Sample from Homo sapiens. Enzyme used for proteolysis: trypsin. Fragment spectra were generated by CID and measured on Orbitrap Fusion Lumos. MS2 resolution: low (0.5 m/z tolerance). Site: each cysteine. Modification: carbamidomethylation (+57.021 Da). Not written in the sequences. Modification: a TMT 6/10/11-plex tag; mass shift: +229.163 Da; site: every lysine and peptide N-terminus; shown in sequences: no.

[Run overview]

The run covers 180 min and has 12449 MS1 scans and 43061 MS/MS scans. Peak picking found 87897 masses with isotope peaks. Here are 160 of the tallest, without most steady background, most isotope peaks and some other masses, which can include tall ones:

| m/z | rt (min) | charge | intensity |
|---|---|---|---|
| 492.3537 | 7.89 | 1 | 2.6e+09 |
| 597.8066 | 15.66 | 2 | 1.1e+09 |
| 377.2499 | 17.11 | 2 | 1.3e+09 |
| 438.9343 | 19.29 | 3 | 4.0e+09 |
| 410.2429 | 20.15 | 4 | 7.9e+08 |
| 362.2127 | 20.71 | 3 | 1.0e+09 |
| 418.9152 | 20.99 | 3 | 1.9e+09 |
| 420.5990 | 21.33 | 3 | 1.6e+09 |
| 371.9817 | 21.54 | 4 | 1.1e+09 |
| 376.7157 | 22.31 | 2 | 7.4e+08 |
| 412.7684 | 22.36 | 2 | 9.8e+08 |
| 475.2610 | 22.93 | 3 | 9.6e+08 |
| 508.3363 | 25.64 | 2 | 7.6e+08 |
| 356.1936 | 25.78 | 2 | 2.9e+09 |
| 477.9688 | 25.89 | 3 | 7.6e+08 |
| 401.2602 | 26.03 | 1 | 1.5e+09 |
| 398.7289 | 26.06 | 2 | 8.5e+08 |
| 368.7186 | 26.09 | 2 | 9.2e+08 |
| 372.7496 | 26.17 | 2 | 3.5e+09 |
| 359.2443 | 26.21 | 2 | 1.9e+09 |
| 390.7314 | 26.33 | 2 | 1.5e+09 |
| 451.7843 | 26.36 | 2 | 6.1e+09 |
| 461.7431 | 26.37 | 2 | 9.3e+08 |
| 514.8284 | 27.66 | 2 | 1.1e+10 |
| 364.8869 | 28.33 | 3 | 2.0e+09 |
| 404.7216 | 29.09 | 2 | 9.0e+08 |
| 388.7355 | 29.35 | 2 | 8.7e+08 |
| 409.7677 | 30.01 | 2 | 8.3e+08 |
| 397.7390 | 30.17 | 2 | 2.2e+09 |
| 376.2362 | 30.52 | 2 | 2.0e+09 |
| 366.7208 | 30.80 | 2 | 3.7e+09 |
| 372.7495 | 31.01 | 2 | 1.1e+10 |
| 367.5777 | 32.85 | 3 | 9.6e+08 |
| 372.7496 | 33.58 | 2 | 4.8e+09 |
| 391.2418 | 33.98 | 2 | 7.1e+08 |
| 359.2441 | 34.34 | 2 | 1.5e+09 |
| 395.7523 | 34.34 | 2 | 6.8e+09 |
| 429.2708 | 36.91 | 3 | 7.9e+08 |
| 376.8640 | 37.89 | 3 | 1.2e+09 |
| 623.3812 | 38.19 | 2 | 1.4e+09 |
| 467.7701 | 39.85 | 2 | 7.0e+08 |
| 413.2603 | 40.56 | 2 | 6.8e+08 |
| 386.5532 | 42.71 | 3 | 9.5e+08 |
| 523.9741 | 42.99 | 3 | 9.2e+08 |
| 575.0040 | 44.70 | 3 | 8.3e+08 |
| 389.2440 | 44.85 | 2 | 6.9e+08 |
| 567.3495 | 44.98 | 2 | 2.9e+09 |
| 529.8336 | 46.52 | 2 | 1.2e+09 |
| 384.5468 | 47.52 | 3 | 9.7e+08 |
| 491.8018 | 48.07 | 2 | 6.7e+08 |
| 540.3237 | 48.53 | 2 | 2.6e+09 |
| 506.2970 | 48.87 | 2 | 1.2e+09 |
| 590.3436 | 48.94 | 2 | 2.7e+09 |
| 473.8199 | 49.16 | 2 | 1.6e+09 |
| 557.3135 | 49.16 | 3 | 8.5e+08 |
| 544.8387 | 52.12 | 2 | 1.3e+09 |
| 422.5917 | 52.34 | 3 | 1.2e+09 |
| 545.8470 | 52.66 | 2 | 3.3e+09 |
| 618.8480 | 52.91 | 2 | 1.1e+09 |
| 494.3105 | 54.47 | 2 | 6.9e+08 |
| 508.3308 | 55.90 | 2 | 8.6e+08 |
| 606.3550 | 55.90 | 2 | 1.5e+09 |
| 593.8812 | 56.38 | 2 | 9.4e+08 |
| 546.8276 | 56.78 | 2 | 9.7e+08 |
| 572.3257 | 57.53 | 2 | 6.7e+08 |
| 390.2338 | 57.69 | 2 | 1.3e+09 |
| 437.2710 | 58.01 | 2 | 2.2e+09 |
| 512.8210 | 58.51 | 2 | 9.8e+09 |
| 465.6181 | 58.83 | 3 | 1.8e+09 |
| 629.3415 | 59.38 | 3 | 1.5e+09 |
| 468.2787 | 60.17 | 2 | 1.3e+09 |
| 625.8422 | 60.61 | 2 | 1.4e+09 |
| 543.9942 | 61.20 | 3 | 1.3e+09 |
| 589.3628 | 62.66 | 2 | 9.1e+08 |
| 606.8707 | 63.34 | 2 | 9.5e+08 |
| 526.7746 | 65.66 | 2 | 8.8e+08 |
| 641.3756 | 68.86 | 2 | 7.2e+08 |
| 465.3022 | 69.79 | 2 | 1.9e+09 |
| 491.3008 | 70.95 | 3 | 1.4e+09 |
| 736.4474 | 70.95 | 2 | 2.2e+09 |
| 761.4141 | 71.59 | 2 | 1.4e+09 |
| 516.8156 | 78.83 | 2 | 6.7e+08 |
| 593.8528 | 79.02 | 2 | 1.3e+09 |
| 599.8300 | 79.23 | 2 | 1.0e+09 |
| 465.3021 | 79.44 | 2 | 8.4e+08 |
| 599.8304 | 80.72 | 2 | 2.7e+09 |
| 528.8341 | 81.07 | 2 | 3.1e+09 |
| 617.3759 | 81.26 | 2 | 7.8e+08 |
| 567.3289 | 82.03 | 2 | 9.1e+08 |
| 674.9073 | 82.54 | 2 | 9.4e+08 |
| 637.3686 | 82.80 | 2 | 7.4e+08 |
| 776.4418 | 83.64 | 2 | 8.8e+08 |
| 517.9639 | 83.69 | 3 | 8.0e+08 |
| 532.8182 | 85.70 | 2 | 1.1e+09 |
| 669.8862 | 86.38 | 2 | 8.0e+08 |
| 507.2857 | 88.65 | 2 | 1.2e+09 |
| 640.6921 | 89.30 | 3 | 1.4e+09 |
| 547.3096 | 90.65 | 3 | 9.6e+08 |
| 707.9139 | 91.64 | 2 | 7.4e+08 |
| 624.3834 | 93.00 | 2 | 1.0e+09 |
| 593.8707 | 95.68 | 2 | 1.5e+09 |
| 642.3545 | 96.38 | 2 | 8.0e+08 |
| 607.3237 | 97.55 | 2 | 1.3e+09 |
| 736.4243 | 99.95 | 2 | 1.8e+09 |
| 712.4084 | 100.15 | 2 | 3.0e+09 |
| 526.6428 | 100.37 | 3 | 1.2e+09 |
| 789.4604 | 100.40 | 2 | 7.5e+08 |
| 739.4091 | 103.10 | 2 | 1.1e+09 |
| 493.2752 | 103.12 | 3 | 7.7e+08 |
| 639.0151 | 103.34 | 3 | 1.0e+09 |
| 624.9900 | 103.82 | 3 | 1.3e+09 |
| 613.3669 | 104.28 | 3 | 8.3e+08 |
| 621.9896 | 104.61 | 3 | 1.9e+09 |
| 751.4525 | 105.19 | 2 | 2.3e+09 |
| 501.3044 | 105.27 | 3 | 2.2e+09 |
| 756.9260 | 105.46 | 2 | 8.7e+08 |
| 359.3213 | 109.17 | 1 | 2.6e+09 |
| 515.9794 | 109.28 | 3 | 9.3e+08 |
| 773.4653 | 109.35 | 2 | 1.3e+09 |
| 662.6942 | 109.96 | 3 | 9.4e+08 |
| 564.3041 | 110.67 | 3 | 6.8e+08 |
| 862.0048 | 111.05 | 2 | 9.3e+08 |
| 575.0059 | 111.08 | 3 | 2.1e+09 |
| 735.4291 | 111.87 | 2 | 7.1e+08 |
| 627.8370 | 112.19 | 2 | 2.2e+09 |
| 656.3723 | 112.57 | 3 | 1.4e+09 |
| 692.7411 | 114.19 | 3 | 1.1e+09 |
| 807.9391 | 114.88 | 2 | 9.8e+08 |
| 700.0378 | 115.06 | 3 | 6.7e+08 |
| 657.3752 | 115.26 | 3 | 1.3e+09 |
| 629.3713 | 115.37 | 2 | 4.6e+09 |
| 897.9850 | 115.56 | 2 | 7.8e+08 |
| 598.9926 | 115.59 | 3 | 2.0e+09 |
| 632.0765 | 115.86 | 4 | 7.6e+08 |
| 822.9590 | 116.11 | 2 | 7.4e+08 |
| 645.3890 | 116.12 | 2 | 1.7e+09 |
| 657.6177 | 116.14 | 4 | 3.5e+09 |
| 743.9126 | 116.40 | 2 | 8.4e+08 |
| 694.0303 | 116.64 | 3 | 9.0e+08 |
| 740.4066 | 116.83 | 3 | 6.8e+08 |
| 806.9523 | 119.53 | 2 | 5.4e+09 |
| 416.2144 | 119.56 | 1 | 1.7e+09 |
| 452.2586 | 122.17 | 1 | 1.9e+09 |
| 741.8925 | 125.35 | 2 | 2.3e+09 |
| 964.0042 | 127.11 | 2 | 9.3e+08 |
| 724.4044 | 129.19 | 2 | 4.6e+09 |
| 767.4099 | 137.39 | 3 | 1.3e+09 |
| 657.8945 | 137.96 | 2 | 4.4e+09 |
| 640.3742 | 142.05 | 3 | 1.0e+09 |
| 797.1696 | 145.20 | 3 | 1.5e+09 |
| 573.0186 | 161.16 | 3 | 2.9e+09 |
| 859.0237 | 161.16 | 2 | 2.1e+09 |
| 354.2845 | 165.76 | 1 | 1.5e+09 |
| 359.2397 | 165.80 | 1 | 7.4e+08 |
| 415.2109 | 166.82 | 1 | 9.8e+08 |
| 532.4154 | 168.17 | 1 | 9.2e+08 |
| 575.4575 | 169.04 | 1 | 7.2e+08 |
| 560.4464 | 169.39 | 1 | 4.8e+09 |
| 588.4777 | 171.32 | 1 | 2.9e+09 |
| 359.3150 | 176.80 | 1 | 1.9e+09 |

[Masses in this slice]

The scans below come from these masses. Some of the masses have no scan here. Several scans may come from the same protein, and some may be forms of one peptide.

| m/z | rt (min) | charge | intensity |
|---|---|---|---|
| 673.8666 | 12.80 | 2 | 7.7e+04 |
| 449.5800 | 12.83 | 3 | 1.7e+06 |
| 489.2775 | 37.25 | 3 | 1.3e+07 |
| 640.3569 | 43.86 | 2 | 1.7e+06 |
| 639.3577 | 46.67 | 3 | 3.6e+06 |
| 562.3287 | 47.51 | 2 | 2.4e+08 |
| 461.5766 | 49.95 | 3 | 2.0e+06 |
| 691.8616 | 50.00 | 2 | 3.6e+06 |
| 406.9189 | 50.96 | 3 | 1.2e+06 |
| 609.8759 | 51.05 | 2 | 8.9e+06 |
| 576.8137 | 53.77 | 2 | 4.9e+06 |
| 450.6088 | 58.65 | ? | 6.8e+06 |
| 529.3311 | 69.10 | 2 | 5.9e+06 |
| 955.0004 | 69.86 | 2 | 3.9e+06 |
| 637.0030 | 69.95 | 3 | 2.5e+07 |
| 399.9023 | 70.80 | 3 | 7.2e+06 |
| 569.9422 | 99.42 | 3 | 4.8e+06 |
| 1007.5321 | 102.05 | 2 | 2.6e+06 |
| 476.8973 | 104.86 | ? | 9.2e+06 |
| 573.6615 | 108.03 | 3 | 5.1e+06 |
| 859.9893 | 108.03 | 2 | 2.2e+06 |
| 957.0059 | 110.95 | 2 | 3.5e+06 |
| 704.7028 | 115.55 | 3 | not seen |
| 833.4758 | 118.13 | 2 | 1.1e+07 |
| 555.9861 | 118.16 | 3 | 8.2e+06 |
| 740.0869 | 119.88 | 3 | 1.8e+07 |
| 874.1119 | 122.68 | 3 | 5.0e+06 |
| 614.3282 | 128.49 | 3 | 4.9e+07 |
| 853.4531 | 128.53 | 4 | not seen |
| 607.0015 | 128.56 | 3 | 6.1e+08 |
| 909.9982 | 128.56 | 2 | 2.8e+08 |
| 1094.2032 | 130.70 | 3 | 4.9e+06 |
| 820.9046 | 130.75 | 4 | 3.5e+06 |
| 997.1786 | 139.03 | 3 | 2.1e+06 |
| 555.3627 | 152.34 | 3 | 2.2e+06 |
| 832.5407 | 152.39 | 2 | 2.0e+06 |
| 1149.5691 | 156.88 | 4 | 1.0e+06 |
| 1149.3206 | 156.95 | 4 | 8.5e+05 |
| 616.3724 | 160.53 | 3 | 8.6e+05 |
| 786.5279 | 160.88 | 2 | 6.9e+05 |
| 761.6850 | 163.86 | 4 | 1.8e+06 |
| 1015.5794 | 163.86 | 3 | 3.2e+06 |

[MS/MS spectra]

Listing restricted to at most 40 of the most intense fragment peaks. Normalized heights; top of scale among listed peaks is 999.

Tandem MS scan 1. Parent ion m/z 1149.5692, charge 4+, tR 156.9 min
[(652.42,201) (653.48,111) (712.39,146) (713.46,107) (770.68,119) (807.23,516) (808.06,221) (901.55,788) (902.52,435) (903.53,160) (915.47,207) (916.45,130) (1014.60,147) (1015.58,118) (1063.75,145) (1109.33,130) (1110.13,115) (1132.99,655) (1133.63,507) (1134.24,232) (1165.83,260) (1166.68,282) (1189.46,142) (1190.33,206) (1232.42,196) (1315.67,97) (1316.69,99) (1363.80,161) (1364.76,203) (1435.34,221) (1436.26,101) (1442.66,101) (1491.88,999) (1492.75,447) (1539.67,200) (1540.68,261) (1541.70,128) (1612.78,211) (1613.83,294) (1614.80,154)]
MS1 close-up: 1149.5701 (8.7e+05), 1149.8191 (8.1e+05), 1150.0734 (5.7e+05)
Putative peptide: DEGPASEPDEALVDECCLLPSQLLIPSLDWLPASDGLVSR isolated at M+2 - 0.50; else DEGPASEPDEALVDECCLLPSQ[+0.9840]LLIPSLDWLPASDGLVSR isolated at M+1 - 0.05
Protein: Mediator of RNA polymerase II transcription subunit 16 (MED16, Q9Y2X0), if the peptide is right
Labelled peaks (first sequence): 901.55 y9, 1014.60 y10, 1315.67 y12, 1612.78 y15, 807.23 y15++, 1132.99 y21++, 1189.46 y22++, 915.47 b7, 1539.67 b13 or b26++, 902.52 y9 isotope, 916.45 b7 isotope, 1015.58 y10 isotope

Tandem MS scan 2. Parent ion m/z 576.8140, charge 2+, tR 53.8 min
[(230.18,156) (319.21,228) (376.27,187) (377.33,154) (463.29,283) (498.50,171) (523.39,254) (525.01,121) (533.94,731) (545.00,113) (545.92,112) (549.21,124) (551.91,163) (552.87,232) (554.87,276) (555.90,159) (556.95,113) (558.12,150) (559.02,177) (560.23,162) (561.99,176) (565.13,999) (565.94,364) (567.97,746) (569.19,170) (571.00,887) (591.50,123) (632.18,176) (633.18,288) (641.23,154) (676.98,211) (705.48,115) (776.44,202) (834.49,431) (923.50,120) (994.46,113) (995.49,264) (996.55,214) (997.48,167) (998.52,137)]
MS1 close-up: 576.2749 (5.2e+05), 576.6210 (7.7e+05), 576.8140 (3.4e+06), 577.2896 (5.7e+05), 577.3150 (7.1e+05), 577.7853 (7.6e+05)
Putative peptide: FINTESGR - 0.55
Protein: Neuron navigator 2 (NAV2, Q8IVL1), if the peptide is right
Labelled peaks: 319.21 y3, 549.21 y5, 776.44 y7, 705.48 b4, 834.49 b5, 567.97 precursor-H2O++

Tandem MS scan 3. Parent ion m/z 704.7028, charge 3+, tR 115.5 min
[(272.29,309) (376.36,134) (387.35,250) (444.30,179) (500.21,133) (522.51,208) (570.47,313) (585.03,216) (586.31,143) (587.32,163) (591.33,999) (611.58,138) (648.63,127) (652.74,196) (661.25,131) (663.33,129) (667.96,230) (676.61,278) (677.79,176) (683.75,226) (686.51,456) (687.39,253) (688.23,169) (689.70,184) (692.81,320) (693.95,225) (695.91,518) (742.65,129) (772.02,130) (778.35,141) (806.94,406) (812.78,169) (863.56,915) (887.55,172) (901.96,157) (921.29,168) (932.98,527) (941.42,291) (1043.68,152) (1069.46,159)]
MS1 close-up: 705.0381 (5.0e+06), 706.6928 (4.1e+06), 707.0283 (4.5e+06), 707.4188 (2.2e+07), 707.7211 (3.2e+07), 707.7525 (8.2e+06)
Putative peptide: VIQPGYGVQYDYLDPR - 0.99
Protein: Isoform 1 of 5-taurinomethyluridine-[tRNA] synthase subunit MTO1, mitochondrial (MTO1, Q9Y2Z2-2) (or a close relative)
Labelled peaks: 272.29 y2, 387.35 y3, 663.33 y5, 778.35 y6, 941.42 y7, 1069.46 y8, 585.03 y9++, 772.02 y13++, 570.47 b3, 887.55 b6, 1043.68 b8, 522.51 b8++, 586.31 b9++, 667.96 b10++, 806.94 b12++, 863.56 b13++, 921.29 b14++

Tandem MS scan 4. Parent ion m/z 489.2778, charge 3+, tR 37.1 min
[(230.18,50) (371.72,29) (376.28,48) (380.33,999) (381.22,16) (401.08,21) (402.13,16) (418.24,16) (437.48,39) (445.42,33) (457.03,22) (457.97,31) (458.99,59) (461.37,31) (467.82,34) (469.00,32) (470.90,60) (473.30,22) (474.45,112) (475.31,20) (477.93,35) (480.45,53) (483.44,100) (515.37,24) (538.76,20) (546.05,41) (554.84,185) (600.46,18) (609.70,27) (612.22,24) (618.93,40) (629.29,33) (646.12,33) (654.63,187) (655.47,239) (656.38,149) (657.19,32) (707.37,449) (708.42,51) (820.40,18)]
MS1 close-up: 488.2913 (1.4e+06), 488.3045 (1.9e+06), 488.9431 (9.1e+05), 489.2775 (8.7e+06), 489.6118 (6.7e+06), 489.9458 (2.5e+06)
Putative peptide: CTTDLNRK - 0.99
Protein: Mediator of RNA polymerase II transcription subunit 16 (MED16, Q9Y2X0)
Labelled peaks: 376.28 y1, 380.33 y4++, 538.76 y7++, 707.37 b4, 820.40 b5, 467.82 b6++, 515.37 y2-NH3, 473.30 b2-H2O, 483.44 precursor-H2O+++, 708.42 b4 isotope

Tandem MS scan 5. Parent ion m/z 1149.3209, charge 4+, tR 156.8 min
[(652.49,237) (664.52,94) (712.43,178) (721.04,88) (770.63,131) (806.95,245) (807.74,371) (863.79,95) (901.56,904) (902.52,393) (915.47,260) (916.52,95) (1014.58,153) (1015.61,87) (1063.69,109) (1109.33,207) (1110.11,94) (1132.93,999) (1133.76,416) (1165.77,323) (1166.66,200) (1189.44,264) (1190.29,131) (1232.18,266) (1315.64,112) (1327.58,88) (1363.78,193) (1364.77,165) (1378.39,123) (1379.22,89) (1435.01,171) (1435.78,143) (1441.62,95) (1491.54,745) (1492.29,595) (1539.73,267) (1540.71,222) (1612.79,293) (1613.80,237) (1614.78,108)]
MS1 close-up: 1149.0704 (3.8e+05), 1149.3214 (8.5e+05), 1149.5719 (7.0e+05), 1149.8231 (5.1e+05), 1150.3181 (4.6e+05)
Putative peptide: DEGPASEPDEALVDECCLLPSQLLIPSLDWLPASDGLVSR isolated at M+1 - 0.90
Protein: Mediator of RNA polymerase II transcription subunit 16 (MED16, Q9Y2X0)
Labelled peaks: 901.56 y9, 1014.58 y10, 1315.64 y12, 1612.79 y15, 806.95 y15++, 1132.93 y21++, 1189.44 y22++, 915.47 b7, 1327.58 b11, 664.52 b11++, 721.04 b12++, 1539.73 b13, 770.63 b13++, 1165.77 b19++, 1378.39 b23++, 1435.01 b24++, 1491.54 b25++, 902.52 y9 isotope, 916.52 b7 isotope, 1015.61 y10 isotope, 1540.71 b13 isotope, 1613.80 y15 isotope

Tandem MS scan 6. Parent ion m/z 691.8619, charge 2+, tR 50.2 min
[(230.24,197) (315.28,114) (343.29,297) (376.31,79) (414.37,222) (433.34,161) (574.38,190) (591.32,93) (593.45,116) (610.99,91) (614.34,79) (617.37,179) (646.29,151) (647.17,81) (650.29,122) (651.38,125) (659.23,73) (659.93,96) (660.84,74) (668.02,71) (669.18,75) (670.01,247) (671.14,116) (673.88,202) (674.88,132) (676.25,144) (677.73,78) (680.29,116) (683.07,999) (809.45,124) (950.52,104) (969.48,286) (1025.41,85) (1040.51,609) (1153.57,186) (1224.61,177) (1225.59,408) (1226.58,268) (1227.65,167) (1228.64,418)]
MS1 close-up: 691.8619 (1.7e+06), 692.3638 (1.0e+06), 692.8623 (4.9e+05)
Putative peptide: LACDTCGK - 0.99
Protein: Ras-responsive element-binding protein 1 (RREB1, Q92766)
Labelled peaks: 376.31 y1, 433.34 y2, 593.45 y3, 809.45 y5, 969.48 y6, 1040.51 y7, 343.29 b1, 414.37 b2, 574.38 b3, 950.52 b6, 315.28 a1, 683.07 precursor-H2O++

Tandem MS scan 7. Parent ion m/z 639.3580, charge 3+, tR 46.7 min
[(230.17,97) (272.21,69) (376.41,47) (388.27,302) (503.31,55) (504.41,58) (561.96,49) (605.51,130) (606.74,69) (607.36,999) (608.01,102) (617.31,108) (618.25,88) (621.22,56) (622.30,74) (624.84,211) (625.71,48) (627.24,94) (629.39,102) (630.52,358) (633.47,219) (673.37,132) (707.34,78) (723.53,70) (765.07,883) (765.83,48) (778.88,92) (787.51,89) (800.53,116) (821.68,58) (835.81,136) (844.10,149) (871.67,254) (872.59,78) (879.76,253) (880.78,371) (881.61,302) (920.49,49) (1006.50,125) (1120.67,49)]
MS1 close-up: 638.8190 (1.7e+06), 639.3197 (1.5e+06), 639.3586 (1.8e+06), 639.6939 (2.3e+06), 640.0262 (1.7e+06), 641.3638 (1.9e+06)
Putative peptide: LQGTPSNKEDAAAR - 0.99
Protein: Histone-lysine N-methyltransferase 2D (KMT2D, O14686)
Labelled peaks: 388.27 y4, 503.31 y5, 723.53 y12++, 787.51 y13++, 629.39 b4, 707.34 b9++, 765.07 b10++, 800.53 b11++, 835.81 b12++, 871.67 b13++, 778.88 y13-NH3++ or y13-H2O++, 633.47 precursor-H2O+++

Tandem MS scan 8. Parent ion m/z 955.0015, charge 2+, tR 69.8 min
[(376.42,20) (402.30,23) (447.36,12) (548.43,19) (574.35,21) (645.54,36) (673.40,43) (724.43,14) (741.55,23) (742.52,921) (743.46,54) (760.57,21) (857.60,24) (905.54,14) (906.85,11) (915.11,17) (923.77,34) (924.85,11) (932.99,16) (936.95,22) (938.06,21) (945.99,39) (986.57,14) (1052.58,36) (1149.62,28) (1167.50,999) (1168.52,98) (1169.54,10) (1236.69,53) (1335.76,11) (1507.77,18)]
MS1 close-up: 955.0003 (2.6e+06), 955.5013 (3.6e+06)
Putative peptide: GDATVSYEDPPTAK - 0.99
Protein: RNA-binding protein EWS (EWSR1, Q01844)
Labelled peaks: 376.42 y1, 447.36 y2, 548.43 y3, 645.54 y4, 742.52 y5, 857.60 y6, 1335.76 y10, 402.30 b2, 574.35 b4, 673.40 b5, 760.57 b6, 1052.58 b8, 1167.50 b9, 905.54 b7-H2O, 945.99 precursor-H2O++, 1168.52 b9 isotope

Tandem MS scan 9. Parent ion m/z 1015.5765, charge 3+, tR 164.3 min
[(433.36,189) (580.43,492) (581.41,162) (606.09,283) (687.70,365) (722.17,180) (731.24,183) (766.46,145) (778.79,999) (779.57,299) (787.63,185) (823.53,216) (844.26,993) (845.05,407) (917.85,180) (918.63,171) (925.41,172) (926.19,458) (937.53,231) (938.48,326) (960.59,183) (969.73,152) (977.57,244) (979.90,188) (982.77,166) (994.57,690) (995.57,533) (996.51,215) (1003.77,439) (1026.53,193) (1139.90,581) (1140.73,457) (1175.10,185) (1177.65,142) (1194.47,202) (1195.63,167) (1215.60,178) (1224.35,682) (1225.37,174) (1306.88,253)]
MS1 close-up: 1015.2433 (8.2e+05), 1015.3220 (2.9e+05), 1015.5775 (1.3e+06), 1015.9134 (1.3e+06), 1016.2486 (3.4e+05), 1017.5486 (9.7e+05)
Putative peptide: VLVTGAAGQIAYSLLYSIGN[+0.9840]GSVFGK - 0.65; else VLVTGAAGQ[+0.9840]IAYSLLYSIGNGSVFGK - 0.10; else VLVTGAAGQIAYSLLYSIGNGSVFGK isolated at M+1 - 0.10
Protein: Malate dehydrogenase, cytoplasmic (MDH1, P40925)
Labelled peaks (first sequence): 433.36 y2, 580.43 y3, 766.46 y5, 823.53 y6, 938.48 y7, 995.57 y8, 917.85 y15++, 1026.53 b9, 606.09 b11++, 731.24 b13++, 787.63 b14++, 844.26 b15++, 1306.88 b24++, 977.57 y8-H2O, 1177.65 y10-H2O, 722.17 b13-H2O++, 778.79 b14-H2O++, 1224.35 b23-H2O++, 1139.90 b21++ or b10, 581.41 y3 isotope, 996.51 y8 isotope

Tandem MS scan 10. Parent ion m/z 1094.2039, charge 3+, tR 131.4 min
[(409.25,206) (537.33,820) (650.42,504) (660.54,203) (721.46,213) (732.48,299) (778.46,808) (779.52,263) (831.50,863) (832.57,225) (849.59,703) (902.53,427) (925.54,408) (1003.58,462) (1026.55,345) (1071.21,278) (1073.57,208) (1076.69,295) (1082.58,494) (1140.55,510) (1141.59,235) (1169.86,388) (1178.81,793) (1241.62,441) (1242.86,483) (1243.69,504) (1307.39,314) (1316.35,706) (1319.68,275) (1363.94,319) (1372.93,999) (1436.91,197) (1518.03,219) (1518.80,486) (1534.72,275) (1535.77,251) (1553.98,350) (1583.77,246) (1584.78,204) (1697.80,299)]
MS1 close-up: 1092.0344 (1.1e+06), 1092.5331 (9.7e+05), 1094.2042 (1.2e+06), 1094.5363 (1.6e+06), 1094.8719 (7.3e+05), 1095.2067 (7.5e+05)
Putative peptide: EEMIVATSQTSQYGGDLTNTFGAIQYAR - 0.99
Protein: Integrin alpha-2 (ITGA2, P17301)
Labelled peaks: 409.25 y3, 537.33 y4, 650.42 y5, 721.46 y6, 778.46 y7, 925.54 y8, 1026.55 y9, 1140.55 y10, 1241.62 y11, 1583.77 y15, 732.48 b4, 831.50 b5, 902.53 b6, 1003.58 b7, 1319.68 b10, 660.54 b10++, 1534.72 b12, 1697.80 b13, 849.59 b13++, 1071.21 b18++, 1178.81 b20++, 1316.35 b23++, 1372.93 b24++, 1436.91 b25++, 1518.03 b26++, 1553.98 b27++, 1073.57 b8-NH3, 1169.86 b20-H2O++, 1307.39 b23-H2O++, 1363.94 b24-H2O++, 779.52 y7 isotope, 832.57 b5 isotope, 1141.59 y10 isotope, 1535.77 b12 isotope, 1584.78 y15 isotope

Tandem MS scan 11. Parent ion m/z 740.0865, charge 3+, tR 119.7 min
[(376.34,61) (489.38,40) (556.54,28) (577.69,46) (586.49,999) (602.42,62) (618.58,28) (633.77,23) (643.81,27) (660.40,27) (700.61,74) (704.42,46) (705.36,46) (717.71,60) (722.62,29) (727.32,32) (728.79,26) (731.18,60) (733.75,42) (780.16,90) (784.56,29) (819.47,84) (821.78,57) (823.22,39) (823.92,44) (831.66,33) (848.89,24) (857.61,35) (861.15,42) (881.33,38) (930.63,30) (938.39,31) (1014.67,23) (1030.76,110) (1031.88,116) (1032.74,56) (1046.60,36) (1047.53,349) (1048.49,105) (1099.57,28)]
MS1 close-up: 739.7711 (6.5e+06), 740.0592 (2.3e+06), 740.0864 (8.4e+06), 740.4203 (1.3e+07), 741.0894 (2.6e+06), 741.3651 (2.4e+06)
Putative peptide: EVFVDIDPQVSDKLR - 0.90
Protein: Protein arginine methyltransferase NDUFAF7, mitochondrial (NDUFAF7, Q7L592)
Labelled peaks: 586.49 y8++, 643.81 y9++, 700.61 y10++, 930.63 y14++, 704.42 b4, 819.47 b5, 1047.53 b7, 1048.49 b7 isotope

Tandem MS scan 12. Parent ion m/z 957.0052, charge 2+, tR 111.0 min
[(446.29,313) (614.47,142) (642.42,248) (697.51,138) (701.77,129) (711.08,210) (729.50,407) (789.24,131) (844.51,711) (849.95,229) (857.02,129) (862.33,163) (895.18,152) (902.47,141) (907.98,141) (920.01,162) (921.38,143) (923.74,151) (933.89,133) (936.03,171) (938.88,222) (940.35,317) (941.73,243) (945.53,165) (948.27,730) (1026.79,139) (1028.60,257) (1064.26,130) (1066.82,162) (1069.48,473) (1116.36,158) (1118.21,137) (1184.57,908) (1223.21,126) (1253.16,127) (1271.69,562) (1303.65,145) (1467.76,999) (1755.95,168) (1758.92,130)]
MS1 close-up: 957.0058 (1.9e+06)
Putative peptide: SEPVSPQDFSFSK - 0.99
Protein: Nuclear receptor-interacting protein 1 (NRIP1, P48552)
Labelled peaks: 697.51 y4, 844.51 y5, 1184.57 y8, 1271.69 y9, 1467.76 y11, 446.29 b2, 642.42 b4, 729.50 b5, 1069.48 b8, 1303.65 b10, 614.47 a4, 948.27 precursor-H2O++

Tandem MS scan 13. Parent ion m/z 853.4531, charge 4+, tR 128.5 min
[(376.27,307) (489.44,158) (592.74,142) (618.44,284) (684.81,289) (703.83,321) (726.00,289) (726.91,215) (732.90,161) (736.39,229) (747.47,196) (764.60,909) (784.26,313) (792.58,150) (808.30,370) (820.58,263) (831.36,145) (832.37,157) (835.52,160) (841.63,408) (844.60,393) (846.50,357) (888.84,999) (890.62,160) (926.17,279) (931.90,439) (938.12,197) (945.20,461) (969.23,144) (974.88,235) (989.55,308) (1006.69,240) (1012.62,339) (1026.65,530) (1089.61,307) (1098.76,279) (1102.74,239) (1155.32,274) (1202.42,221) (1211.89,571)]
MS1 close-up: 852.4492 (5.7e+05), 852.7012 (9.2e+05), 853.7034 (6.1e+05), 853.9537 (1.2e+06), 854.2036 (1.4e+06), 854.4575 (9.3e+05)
Putative peptide: NNIVDAANNHSAPEVLYGSLLNQEELK - 0.90
Protein: Nuclear receptor-interacting protein 1 (NRIP1, P48552)
Labelled peaks: 376.27 y1, 489.44 y2, 618.44 y3, 747.47 y4, 989.55 y6, 1102.74 y7, 726.00 b12++, 888.84 b15++, 945.20 b16++, 1026.65 b17++, 1098.76 b19++, 1155.32 b20++, 1211.89 b21++, 1089.61 b19-H2O++

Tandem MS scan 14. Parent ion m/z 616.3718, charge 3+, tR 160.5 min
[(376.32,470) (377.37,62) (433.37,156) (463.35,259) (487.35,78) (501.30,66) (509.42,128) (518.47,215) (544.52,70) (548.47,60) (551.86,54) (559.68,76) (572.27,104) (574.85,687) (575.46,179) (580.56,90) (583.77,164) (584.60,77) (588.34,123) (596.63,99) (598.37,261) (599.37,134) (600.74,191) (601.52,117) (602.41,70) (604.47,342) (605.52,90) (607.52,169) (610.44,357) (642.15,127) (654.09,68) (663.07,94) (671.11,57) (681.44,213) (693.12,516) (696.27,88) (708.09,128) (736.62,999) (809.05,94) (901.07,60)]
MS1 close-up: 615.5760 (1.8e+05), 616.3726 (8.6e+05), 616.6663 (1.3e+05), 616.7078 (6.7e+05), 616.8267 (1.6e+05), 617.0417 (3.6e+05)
Putative peptide: LFYVLSTLAFSK - 0.90
Protein: Fanconi anemia group D2 protein (FANCD2, Q9BXW9)
Labelled peaks: 376.32 y1, 463.35 y2, 610.44 y3, 681.44 y4, 548.47 y8++, 583.77 b8++, 693.12 b10++, 736.62 b11++, 518.47 b7-H2O++, 574.85 b8-H2O++, 377.37 y1 isotope

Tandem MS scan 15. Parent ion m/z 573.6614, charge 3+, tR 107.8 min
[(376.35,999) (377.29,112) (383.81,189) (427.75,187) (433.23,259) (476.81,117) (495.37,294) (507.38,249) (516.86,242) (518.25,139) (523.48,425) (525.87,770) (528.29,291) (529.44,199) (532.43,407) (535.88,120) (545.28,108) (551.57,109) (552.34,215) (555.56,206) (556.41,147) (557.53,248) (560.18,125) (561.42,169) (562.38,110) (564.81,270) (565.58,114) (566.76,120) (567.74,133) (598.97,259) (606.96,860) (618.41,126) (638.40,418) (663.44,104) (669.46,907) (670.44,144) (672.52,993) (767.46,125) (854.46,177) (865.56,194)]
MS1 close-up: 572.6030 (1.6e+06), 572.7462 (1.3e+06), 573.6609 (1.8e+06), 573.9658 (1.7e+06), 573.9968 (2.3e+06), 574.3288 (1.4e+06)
Putative peptide: SAPALPVSEDFK - 0.99
Protein: Nuclear receptor-interacting protein 1 (NRIP1, P48552)
Labelled peaks: 376.35 y1, 523.48 y2, 638.40 y3, 767.46 y4, 854.46 y5, 427.75 y5++, 525.87 y7++, 669.46 b5, 383.81 b6++, 865.56 b7, 433.23 b7++, 476.81 b8++, 598.97 b10++, 672.52 b11++, 532.43 b9-H2O++, 663.44 b11-H2O++, 567.74 precursor-H2O+++, 377.29 y1 isotope, 670.44 b5 isotope

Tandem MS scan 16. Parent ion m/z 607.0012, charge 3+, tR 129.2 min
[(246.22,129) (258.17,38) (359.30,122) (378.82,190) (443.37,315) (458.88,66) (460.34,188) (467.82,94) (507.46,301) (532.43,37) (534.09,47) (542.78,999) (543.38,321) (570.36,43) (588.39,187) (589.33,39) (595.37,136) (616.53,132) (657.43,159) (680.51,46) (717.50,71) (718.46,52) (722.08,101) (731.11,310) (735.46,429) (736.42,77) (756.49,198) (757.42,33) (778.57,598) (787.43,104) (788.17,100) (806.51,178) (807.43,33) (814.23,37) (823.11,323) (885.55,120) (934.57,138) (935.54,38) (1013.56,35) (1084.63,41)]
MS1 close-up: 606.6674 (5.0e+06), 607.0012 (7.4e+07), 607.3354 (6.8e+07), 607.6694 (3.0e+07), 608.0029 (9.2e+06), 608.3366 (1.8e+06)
Putative peptide: EAINVEQAFQTIAR - 0.99
Protein: Ras-related protein Rab-7a (RAB7A, P51149)
Labelled peaks: 246.22 y2, 460.34 y4, 588.39 y5, 735.46 y6, 806.51 y7, 934.57 y8, 467.82 y8++, 532.43 y9++, 543.38 b3, 657.43 b4, 756.49 b5, 378.82 b5++, 885.55 b6, 1013.56 b7, 507.46 b7++, 1084.63 b8, 542.78 b8++, 616.53 b9++, 680.51 b10++, 787.43 b12++, 823.11 b13++, 570.36 y5-H2O, 717.50 y6-H2O, 458.88 y8-H2O++, 534.09 b8-H2O++, 778.57 b12-H2O++, 814.23 b13-H2O++, 359.30 y3 or b1, 443.37 b6++ or y4-NH3, 722.08 b11-H2O++ or y13-H2O++, 731.11 y13++ or b11++, 589.33 y5 isotope, 736.42 y6 isotope, 757.42 b5 isotope, 807.43 y7 isotope, 935.54 y8 isotope

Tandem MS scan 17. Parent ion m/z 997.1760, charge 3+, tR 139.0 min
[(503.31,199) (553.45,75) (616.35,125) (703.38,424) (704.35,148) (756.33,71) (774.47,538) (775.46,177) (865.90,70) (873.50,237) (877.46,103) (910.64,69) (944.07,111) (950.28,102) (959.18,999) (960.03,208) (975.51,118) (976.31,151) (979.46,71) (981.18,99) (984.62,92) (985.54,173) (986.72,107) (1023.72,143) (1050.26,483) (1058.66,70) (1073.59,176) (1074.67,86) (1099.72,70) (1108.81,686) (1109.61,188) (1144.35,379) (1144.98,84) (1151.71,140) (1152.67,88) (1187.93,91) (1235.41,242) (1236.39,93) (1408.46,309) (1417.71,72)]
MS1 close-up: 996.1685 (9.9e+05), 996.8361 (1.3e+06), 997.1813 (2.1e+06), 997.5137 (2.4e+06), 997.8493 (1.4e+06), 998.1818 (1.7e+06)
Putative peptide: PLLTQQIQDEDDQYSLVASLDNVR - 0.90
Protein: Cell cycle checkpoint protein RAD1 (RAD1, O60671)
Labelled peaks: 503.31 y4, 616.35 y5, 703.38 y6, 774.47 y7, 873.50 y8, 1073.59 y10, 553.45 b3, 910.64 b6, 1023.72 b7, 1151.71 b8, 877.46 b13++, 959.18 b14++, 1108.81 b17++, 1144.35 b18++, 1187.93 b19++, 1408.46 b23++, 756.33 y7-H2O, 950.28 b14-H2O++, 1050.26 b16-H2O++, 1099.72 b17-H2O++, 1235.41 b20-H2O++, 704.35 y6 isotope, 775.46 y7 isotope, 1074.67 y10 isotope, 1152.67 b8 isotope

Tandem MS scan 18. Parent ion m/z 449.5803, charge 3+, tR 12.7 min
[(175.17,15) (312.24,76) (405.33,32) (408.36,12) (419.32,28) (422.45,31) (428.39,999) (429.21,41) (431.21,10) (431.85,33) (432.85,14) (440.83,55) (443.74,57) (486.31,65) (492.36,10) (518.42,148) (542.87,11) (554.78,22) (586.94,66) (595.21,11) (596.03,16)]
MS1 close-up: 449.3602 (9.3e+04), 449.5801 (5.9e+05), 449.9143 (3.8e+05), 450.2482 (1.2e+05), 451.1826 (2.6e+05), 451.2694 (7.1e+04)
Putative peptide: M[+15.9949]DKGEHR - 0.90
Protein: RNA-binding protein EWS (EWSR1, Q01844)
Labelled peaks: 312.24 y2, 428.39 y5++, 518.42 b5++, 586.94 b6++, 419.32 y5-H2O++, 443.74 precursor-H2O+++

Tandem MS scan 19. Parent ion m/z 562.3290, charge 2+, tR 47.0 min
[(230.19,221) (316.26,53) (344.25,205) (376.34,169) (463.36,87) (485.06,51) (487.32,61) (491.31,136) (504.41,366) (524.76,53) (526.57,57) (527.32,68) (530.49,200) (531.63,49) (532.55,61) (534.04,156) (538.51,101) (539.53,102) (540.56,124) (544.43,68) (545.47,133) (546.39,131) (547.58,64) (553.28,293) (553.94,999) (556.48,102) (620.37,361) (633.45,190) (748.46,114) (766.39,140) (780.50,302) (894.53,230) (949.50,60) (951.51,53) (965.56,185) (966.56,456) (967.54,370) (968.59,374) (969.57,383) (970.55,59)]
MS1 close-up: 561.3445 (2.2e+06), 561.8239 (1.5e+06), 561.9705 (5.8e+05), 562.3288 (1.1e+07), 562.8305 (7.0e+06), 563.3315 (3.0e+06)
Putative peptide: NIHGNALR - 0.55
Protein: Cytospin-B (SPECC1, Q5M775), if the peptide is right
Labelled peaks: 530.49 y5, 780.50 y7, 344.25 b1, 949.50 b7, 633.45 b4-H2O, 748.46 b5-NH3, 316.26 a1, 553.28 precursor-H2O++, 531.63 y5 isotope

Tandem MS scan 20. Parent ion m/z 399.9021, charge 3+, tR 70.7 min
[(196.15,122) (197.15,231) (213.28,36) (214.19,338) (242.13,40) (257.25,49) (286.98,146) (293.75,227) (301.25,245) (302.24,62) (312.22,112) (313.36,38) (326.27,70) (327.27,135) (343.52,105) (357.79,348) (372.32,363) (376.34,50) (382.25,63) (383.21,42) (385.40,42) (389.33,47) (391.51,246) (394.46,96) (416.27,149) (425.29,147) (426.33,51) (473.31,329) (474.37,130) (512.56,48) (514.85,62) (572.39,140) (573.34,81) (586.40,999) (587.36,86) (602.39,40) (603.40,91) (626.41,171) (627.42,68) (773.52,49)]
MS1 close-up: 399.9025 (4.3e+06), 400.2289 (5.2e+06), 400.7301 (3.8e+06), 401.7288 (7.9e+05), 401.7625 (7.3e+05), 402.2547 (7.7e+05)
Putative peptide: EGPLFIHR - 0.99
Protein: Ras GTPase-activating protein 4 (RASA4, O43374) (or a close relative)
Labelled peaks: 312.22 y2, 425.29 y3, 213.28 y3++, 572.39 y4, 286.98 y4++, 343.52 y5++, 416.27 b2, 626.41 b4, 773.52 b5, 512.56 b7++, 426.33 y3 isotope, 627.42 b4 isotope

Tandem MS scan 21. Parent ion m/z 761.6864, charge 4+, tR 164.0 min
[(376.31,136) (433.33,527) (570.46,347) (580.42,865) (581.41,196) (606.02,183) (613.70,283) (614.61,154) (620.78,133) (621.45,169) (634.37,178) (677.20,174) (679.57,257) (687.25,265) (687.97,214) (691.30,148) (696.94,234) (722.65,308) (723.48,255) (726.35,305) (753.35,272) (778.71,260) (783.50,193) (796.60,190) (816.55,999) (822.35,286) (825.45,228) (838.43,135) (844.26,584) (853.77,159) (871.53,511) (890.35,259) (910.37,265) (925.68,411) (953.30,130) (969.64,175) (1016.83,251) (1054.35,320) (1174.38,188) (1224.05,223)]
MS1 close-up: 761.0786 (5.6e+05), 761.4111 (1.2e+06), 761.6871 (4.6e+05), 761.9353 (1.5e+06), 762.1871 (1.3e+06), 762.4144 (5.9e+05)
Putative peptide: VLVTGAAGQIAYSLLYSIGNGSVFGK - 0.60
Protein: Malate dehydrogenase, cytoplasmic (MDH1, P40925), if the peptide is right
Labelled peaks: 376.31 y1, 433.33 y2, 580.42 y3, 953.30 y16++, 570.46 b10++, 844.26 b15++, 925.68 b16++, 1054.35 b19++, 783.50 y13-H2O++, 778.71 b14-H2O++, 1016.83 b18-H2O++, 1174.38 b22-H2O++, 679.57 y4 or y11++, 581.41 y3 isotope

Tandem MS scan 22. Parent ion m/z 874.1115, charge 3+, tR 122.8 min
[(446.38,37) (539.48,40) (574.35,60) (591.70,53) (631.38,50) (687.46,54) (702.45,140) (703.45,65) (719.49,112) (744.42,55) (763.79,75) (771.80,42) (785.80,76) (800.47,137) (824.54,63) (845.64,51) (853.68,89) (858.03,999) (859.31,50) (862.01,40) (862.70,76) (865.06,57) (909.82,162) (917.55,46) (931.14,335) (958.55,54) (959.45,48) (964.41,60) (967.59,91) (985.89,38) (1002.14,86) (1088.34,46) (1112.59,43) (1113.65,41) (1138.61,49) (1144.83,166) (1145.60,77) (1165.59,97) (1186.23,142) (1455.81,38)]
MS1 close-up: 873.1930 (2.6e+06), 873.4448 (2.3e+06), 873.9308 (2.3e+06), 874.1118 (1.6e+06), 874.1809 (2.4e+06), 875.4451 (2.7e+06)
Putative peptide: MGPDGLPVDASSVSNNYIQTLGR - 0.90
Protein: Catenin delta-1 (CTNND1, O60716)
Labelled peaks: 446.38 y4, 574.35 y5, 964.41 y8, 1165.59 y10, 862.70 y16++, 800.47 b6, 1455.81 b13, 1138.61 b20++, 853.68 y16-H2O++, 719.49 b13-H2O++, 1186.23 b21-H2O++, 967.59 y18++ or b17++

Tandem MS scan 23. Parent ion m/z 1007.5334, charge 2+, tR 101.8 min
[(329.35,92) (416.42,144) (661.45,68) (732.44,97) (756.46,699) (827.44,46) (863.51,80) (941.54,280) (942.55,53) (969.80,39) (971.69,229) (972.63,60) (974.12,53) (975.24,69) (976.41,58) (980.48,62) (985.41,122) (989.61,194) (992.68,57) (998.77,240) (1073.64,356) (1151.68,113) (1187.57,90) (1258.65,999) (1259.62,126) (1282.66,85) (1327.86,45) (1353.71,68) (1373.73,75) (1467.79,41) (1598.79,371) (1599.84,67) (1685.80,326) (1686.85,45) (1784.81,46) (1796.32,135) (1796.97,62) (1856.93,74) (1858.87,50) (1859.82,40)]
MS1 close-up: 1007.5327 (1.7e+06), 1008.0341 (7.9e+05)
Putative peptide: VSPQDANPLMANGTLTR - 0.99
Protein: Catenin delta-1 (CTNND1, O60716)
Labelled peaks: 661.45 y6, 732.44 y7, 863.51 y8, 1073.64 y10, 1187.57 y11, 1258.65 y12, 1373.73 y13, 1598.79 y15, 1685.80 y16, 329.35 b1, 416.42 b2, 756.46 b5, 827.44 b6, 941.54 b7, 1151.68 b9, 1282.66 b10, 1353.71 b11, 1467.79 b12, 998.77 precursor-H2O++, 942.55 b7 isotope, 1259.62 y12 isotope, 1599.84 y15 isotope, 1686.85 y16 isotope

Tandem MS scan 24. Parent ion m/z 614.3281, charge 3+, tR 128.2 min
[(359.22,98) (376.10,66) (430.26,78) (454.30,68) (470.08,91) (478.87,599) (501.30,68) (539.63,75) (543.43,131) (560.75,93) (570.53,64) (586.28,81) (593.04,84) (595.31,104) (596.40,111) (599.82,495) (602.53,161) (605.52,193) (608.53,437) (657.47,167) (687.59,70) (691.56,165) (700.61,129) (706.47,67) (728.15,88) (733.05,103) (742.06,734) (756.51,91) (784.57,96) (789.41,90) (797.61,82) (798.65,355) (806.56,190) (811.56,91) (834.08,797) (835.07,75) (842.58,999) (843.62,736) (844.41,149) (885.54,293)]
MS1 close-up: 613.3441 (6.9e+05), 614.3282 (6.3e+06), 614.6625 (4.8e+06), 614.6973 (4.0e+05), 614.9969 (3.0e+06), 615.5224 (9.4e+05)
Putative peptide: unidentified

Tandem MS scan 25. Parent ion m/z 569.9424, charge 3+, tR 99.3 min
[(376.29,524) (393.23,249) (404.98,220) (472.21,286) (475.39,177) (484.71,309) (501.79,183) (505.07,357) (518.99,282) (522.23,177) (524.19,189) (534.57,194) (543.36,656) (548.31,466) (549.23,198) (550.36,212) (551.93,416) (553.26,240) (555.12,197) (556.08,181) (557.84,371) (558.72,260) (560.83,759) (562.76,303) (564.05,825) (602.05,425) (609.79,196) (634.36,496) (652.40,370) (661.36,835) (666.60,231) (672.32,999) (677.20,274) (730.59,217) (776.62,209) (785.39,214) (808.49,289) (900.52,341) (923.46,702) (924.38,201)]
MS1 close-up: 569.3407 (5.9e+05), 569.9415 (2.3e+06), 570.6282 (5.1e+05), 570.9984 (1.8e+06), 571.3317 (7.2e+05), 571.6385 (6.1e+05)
Putative peptide: ASCLFDIEACHR - 0.99
Protein: PDZ domain-containing protein 8 (PDZD8, Q8NEN9)
Labelled peaks: 472.21 y3, 543.36 y4, 672.32 y5, 785.39 y6, 393.23 y6++, 900.52 y7, 524.19 y8++, 548.31 b3, 661.36 b4, 808.49 b5, 923.46 b6, 518.99 b7++, 609.79 b9-H2O++, 564.05 precursor-H2O+++, 549.23 b3 isotope, 924.38 b6 isotope

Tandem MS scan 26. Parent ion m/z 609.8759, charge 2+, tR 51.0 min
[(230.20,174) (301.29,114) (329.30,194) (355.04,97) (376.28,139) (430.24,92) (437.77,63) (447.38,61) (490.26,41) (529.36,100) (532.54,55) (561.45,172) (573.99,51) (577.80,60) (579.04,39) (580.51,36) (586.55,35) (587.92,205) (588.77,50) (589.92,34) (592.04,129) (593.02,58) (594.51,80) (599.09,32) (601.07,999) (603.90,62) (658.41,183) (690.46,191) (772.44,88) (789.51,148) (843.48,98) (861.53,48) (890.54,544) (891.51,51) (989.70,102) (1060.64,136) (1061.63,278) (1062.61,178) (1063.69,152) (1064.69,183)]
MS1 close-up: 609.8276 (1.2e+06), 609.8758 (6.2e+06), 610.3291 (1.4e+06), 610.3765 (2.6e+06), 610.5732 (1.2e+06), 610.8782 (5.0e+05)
Putative peptide: VTVENAK - 0.99
Protein: Cell cycle checkpoint protein RAD1 (RAD1, O60671)
Labelled peaks: 376.28 y1, 447.38 y2, 561.45 y3, 690.46 y4, 789.51 y5, 890.54 y6, 329.30 b1, 430.24 b2, 529.36 b3, 658.41 b4, 772.44 b5, 843.48 b6, 301.29 a1, 601.07 precursor-H2O++, 891.51 y6 isotope

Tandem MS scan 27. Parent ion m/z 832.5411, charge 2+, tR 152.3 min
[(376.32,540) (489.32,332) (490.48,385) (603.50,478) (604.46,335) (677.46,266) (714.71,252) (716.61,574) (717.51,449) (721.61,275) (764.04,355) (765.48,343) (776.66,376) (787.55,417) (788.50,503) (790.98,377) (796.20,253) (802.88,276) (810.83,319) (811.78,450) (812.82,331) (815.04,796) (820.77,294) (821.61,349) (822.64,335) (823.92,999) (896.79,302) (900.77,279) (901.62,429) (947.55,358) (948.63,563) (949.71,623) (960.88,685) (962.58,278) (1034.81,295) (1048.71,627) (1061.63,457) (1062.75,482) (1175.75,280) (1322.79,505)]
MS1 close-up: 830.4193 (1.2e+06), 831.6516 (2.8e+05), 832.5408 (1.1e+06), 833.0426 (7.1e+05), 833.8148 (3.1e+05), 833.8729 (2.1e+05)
Putative peptide: LFLIAISSTLK - 0.99
Protein: Mediator of RNA polymerase II transcription subunit 16 (MED16, Q9Y2X0)
Labelled peaks: 376.32 y1, 489.32 y2, 677.46 y4, 948.63 y7, 1061.63 y8, 490.48 b2, 603.50 b3, 716.61 b4, 787.55 b5, 900.77 b6, 1175.75 b9, 823.92 precursor-H2O++

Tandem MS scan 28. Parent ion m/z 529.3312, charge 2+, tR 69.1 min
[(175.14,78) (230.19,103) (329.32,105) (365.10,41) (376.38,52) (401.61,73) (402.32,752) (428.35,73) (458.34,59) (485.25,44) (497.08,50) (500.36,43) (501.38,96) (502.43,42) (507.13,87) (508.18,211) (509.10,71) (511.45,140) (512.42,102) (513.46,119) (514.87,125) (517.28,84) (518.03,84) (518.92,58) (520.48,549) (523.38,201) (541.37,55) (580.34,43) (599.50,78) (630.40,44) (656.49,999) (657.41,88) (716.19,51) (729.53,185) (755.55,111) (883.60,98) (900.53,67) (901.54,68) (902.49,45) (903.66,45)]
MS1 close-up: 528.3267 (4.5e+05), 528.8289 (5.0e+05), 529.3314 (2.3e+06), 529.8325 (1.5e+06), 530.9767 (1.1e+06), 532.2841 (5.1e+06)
Putative peptide: VVIDVQR - 0.99
Protein: Ras GTPase-activating protein 4 (RASA4, O43374) (or a close relative)
Labelled peaks: 175.14 y1, 402.32 y3, 517.28 y4, 630.40 y5, 729.53 y6, 329.32 b1, 428.35 b2, 541.37 b3, 656.49 b4, 755.55 b5, 883.60 b6, 500.36 y4-NH3, 523.38 b3-H2O, 513.46 a3, 520.48 precursor-H2O++, 657.41 b4 isotope

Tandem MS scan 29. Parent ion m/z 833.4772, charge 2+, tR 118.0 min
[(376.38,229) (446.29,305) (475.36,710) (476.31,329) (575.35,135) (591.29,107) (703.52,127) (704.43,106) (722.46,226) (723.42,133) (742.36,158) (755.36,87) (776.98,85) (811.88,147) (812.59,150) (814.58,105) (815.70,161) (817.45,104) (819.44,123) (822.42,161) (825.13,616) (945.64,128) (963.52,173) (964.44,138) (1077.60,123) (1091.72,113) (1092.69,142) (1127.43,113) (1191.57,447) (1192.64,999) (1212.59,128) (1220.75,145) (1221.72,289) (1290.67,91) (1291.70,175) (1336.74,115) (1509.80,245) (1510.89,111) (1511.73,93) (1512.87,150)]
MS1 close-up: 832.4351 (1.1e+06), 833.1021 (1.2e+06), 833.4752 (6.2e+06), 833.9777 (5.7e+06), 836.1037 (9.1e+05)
Putative peptide: TDEFLQLDVK - 0.99
Protein: Kelch-like protein 7 (KLHL7, Q8IXQ5)
Labelled peaks: 376.38 y1, 475.36 y2, 703.52 y4, 1091.72 y7, 1220.75 y8, 446.29 b2, 575.35 b3, 722.46 b4, 963.52 b6, 1191.57 b8, 1290.67 b9, 814.58 y5-NH3, 817.45 b5-H2O, 723.42 b4 isotope

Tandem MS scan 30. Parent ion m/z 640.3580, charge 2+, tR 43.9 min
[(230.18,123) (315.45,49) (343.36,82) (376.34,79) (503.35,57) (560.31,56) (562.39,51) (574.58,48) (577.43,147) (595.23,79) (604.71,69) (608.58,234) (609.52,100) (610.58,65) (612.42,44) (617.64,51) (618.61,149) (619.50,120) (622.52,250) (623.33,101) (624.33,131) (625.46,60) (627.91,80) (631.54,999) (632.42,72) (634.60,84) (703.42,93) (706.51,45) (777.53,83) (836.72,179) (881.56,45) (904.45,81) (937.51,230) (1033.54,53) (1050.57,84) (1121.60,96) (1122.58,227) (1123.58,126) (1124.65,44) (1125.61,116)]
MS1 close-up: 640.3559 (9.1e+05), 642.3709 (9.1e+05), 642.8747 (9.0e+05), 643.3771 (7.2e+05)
Putative peptide: ICAESNK - 0.99
Protein: E3 ubiquitin-protein ligase CBL-C (CBLC, Q9ULV8)
Labelled peaks: 376.34 y1, 577.43 y3, 706.51 y4, 777.53 y5, 937.51 y6, 343.36 b1, 503.35 b2, 574.58 b3, 703.42 b4, 904.45 b6, 560.31 y3-NH3, 315.45 a1, 631.54 precursor-H2O++

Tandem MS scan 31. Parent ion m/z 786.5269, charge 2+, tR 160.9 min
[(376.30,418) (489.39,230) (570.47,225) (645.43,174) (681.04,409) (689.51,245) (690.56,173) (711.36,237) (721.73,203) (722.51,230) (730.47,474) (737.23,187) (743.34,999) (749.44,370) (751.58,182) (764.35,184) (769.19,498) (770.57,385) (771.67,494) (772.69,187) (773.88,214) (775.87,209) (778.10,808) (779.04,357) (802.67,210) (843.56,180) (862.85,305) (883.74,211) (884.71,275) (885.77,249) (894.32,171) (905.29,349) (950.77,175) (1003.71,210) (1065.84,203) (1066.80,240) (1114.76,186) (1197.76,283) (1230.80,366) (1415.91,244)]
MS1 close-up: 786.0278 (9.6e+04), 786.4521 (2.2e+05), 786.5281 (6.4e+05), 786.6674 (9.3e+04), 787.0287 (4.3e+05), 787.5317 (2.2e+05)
Putative peptide: IVQSLLSLLK - 0.99
Protein: Rotatin (RTTN, Q86VV8)
Labelled peaks: 376.30 y1, 489.39 y2, 689.51 y4, 802.67 y5, 570.47 b3, 770.57 b5, 883.74 b6, 1066.80 b8-NH3

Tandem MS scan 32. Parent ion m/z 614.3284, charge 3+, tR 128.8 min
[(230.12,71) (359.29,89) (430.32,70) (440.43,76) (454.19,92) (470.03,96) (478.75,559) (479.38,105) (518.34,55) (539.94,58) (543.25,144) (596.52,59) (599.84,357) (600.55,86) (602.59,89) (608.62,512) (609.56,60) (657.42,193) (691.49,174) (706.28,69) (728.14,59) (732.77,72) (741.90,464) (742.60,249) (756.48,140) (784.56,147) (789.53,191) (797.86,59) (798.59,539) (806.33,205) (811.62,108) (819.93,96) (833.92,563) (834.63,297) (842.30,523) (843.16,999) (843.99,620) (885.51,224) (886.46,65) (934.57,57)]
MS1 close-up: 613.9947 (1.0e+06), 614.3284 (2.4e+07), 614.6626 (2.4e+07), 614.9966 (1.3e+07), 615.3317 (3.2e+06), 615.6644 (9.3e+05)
Compared with scan 16, this peptide measures about 21.98 Da heavier. The peaks in common include that scan's b4, b5, y7 and y8. Shifted by that mass, divided by the ion's charge: scan 16's b7++ to 518.34, b10++ to 691.49, b12++ to 798.59, b13++ to 833.92.
Putative peptide: EAINVEQAFQTIAR with a sodium ion in place of a proton (+21.982 Da) (unlocalised) - 0.90
Protein: Ras-related protein Rab-7a (RAB7A, P51149)
Labelled peaks: 806.33 y7, 934.57 y8, 706.28 y12++, 430.32 b2, 657.42 b4, 756.48 b5, 454.19 b6++, 518.34 b7++, 691.49 b10++, 798.59 b12++, 833.92 b13++, 359.29 y3 or b1, 543.25 b3 or y9++, 741.90 y13++ or b11++, 789.53 b12-H2O++ or y7-NH3, 608.62 precursor-H2O+++

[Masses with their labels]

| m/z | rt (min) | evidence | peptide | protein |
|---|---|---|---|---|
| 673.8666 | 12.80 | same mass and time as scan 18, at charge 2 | M[+15.9949]DKGEHR | EWSR1 |
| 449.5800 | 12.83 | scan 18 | M[+15.9949]DKGEHR | EWSR1 |
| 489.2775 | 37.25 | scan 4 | CTTDLNRK | MED16 |
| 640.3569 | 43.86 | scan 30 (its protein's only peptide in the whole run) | ICAESNK | CBLC (rests on one peptide) |
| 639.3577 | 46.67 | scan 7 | LQGTPSNKEDAAAR | KMT2D |
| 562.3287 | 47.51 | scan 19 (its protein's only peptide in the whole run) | NIHGNALR (uncertain) | SPECC1, if the peptide is right (rests on one peptide) |
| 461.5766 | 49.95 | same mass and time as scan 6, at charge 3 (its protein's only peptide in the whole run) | LACDTCGK | RREB1 (rests on one peptide) |
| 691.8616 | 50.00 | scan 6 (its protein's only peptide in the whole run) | LACDTCGK | RREB1 (rests on one peptide) |
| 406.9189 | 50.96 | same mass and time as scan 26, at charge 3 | VTVENAK | RAD1 |
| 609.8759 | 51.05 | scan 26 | VTVENAK | RAD1 |
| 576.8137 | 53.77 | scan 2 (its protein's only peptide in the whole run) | FINTESGR (uncertain) | NAV2, if the peptide is right (rests on one peptide) |
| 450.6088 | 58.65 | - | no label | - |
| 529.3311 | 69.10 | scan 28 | VVIDVQR | RASA4 (or a close relative) |
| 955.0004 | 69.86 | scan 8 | GDATVSYEDPPTAK | EWSR1 |
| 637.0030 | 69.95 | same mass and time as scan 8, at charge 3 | GDATVSYEDPPTAK | EWSR1 |
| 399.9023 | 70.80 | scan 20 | EGPLFIHR | RASA4 (or a close relative) |
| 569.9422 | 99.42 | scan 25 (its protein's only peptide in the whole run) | ASCLFDIEACHR | PDZD8 (rests on one peptide) |
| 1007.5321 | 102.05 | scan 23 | VSPQDANPLMANGTLTR | CTNND1 |
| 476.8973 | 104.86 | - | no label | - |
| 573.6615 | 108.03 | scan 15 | SAPALPVSEDFK | NRIP1 |
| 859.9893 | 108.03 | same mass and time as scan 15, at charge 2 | SAPALPVSEDFK | NRIP1 |
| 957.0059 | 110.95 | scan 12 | SEPVSPQDFSFSK | NRIP1 |
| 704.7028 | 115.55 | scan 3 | VIQPGYGVQYDYLDPR | MTO1 (or a close relative) |
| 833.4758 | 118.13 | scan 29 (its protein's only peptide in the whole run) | TDEFLQLDVK | KLHL7 (rests on one peptide) |
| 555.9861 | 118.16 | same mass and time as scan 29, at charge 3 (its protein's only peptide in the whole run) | TDEFLQLDVK | KLHL7 (rests on one peptide) |
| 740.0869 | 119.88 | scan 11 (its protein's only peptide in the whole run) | EVFVDIDPQVSDKLR | NDUFAF7 (rests on one peptide) |
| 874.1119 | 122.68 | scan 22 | MGPDGLPVDASSVSNNYIQTLGR | CTNND1 |
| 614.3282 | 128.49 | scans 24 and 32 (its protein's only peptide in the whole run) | EAINVEQAFQTIAR, carrying a sodium ion in place of a proton (+21.982 Da) at an undetermined site | RAB7A (rests on one peptide) |
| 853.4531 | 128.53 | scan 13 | NNIVDAANNHSAPEVLYGSLLNQEELK | NRIP1 |
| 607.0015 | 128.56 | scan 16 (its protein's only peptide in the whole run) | EAINVEQAFQTIAR | RAB7A (rests on one peptide) |
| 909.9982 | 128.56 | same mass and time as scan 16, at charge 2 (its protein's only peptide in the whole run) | EAINVEQAFQTIAR | RAB7A (rests on one peptide) |
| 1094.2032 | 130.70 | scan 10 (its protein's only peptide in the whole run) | EEMIVATSQTSQYGGDLTNTFGAIQYAR | ITGA2 (rests on one peptide) |
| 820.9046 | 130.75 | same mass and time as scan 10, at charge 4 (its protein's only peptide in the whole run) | EEMIVATSQTSQYGGDLTNTFGAIQYAR | ITGA2 (rests on one peptide) |
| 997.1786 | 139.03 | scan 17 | PLLTQQIQDEDDQYSLVASLDNVR | RAD1 |
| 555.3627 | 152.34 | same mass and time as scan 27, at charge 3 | LFLIAISSTLK | MED16 |
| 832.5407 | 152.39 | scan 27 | LFLIAISSTLK | MED16 |
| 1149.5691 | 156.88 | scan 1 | DEGPASEPDEALVDECCLLPSQLLIPSLDWLPASDGLVSR isolated at M+2 (uncertain) | MED16, if the peptide is right |
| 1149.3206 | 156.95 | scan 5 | DEGPASEPDEALVDECCLLPSQLLIPSLDWLPASDGLVSR isolated at M+1 | MED16 |
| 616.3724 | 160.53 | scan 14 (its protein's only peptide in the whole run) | LFYVLSTLAFSK | FANCD2 (rests on one peptide) |
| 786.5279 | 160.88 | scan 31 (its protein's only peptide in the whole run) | IVQSLLSLLK | RTTN (rests on one peptide) |
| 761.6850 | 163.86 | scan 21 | VLVTGAAGQIAYSLLYSIGNGSVFGK (uncertain) | MDH1, if the peptide is right |
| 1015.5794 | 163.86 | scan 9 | VLVTGAAGQIAYSLLYSIGN[+0.9840]GSVFGK (modification uncertain) | MDH1 |

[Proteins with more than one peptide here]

- Scans 4, 5 and 27: 3 peptides of Mediator of RNA polymerase II transcription subunit 16 (MED16, Q9Y2X0). These scans cover residues 267-274, 551-561 and 702-741 of its 877 residues. Scan 1 may belong here too.
- Scans 8 and 18: 2 peptides of RNA-binding protein EWS (EWSR1, Q01844). These scans cover residues 411-424 and 642-648 of its 656 residues.
- Scans 12, 13 and 15: 3 peptides of Nuclear receptor-interacting protein 1 (NRIP1, P48552). These scans cover residues 791-815 and 875-901 of its 1158 residues.
- Scans 17 and 26: 2 peptides of Cell cycle checkpoint protein RAD1 (RAD1, O60671). These scans cover residues 2-25 and 51-57 of its 282 residues.
- Scans 20 and 28: 2 peptides of Ras GTPase-activating protein 4 (RASA4, O43374). These scans cover residues 215-221 and 570-577 of its 803 residues. Each could also come from a close relative.
- Scans 22 and 23: 2 peptides of Catenin delta-1 (CTNND1, O60716). These scans cover residues 46-62 and 158-180 of its 968 residues.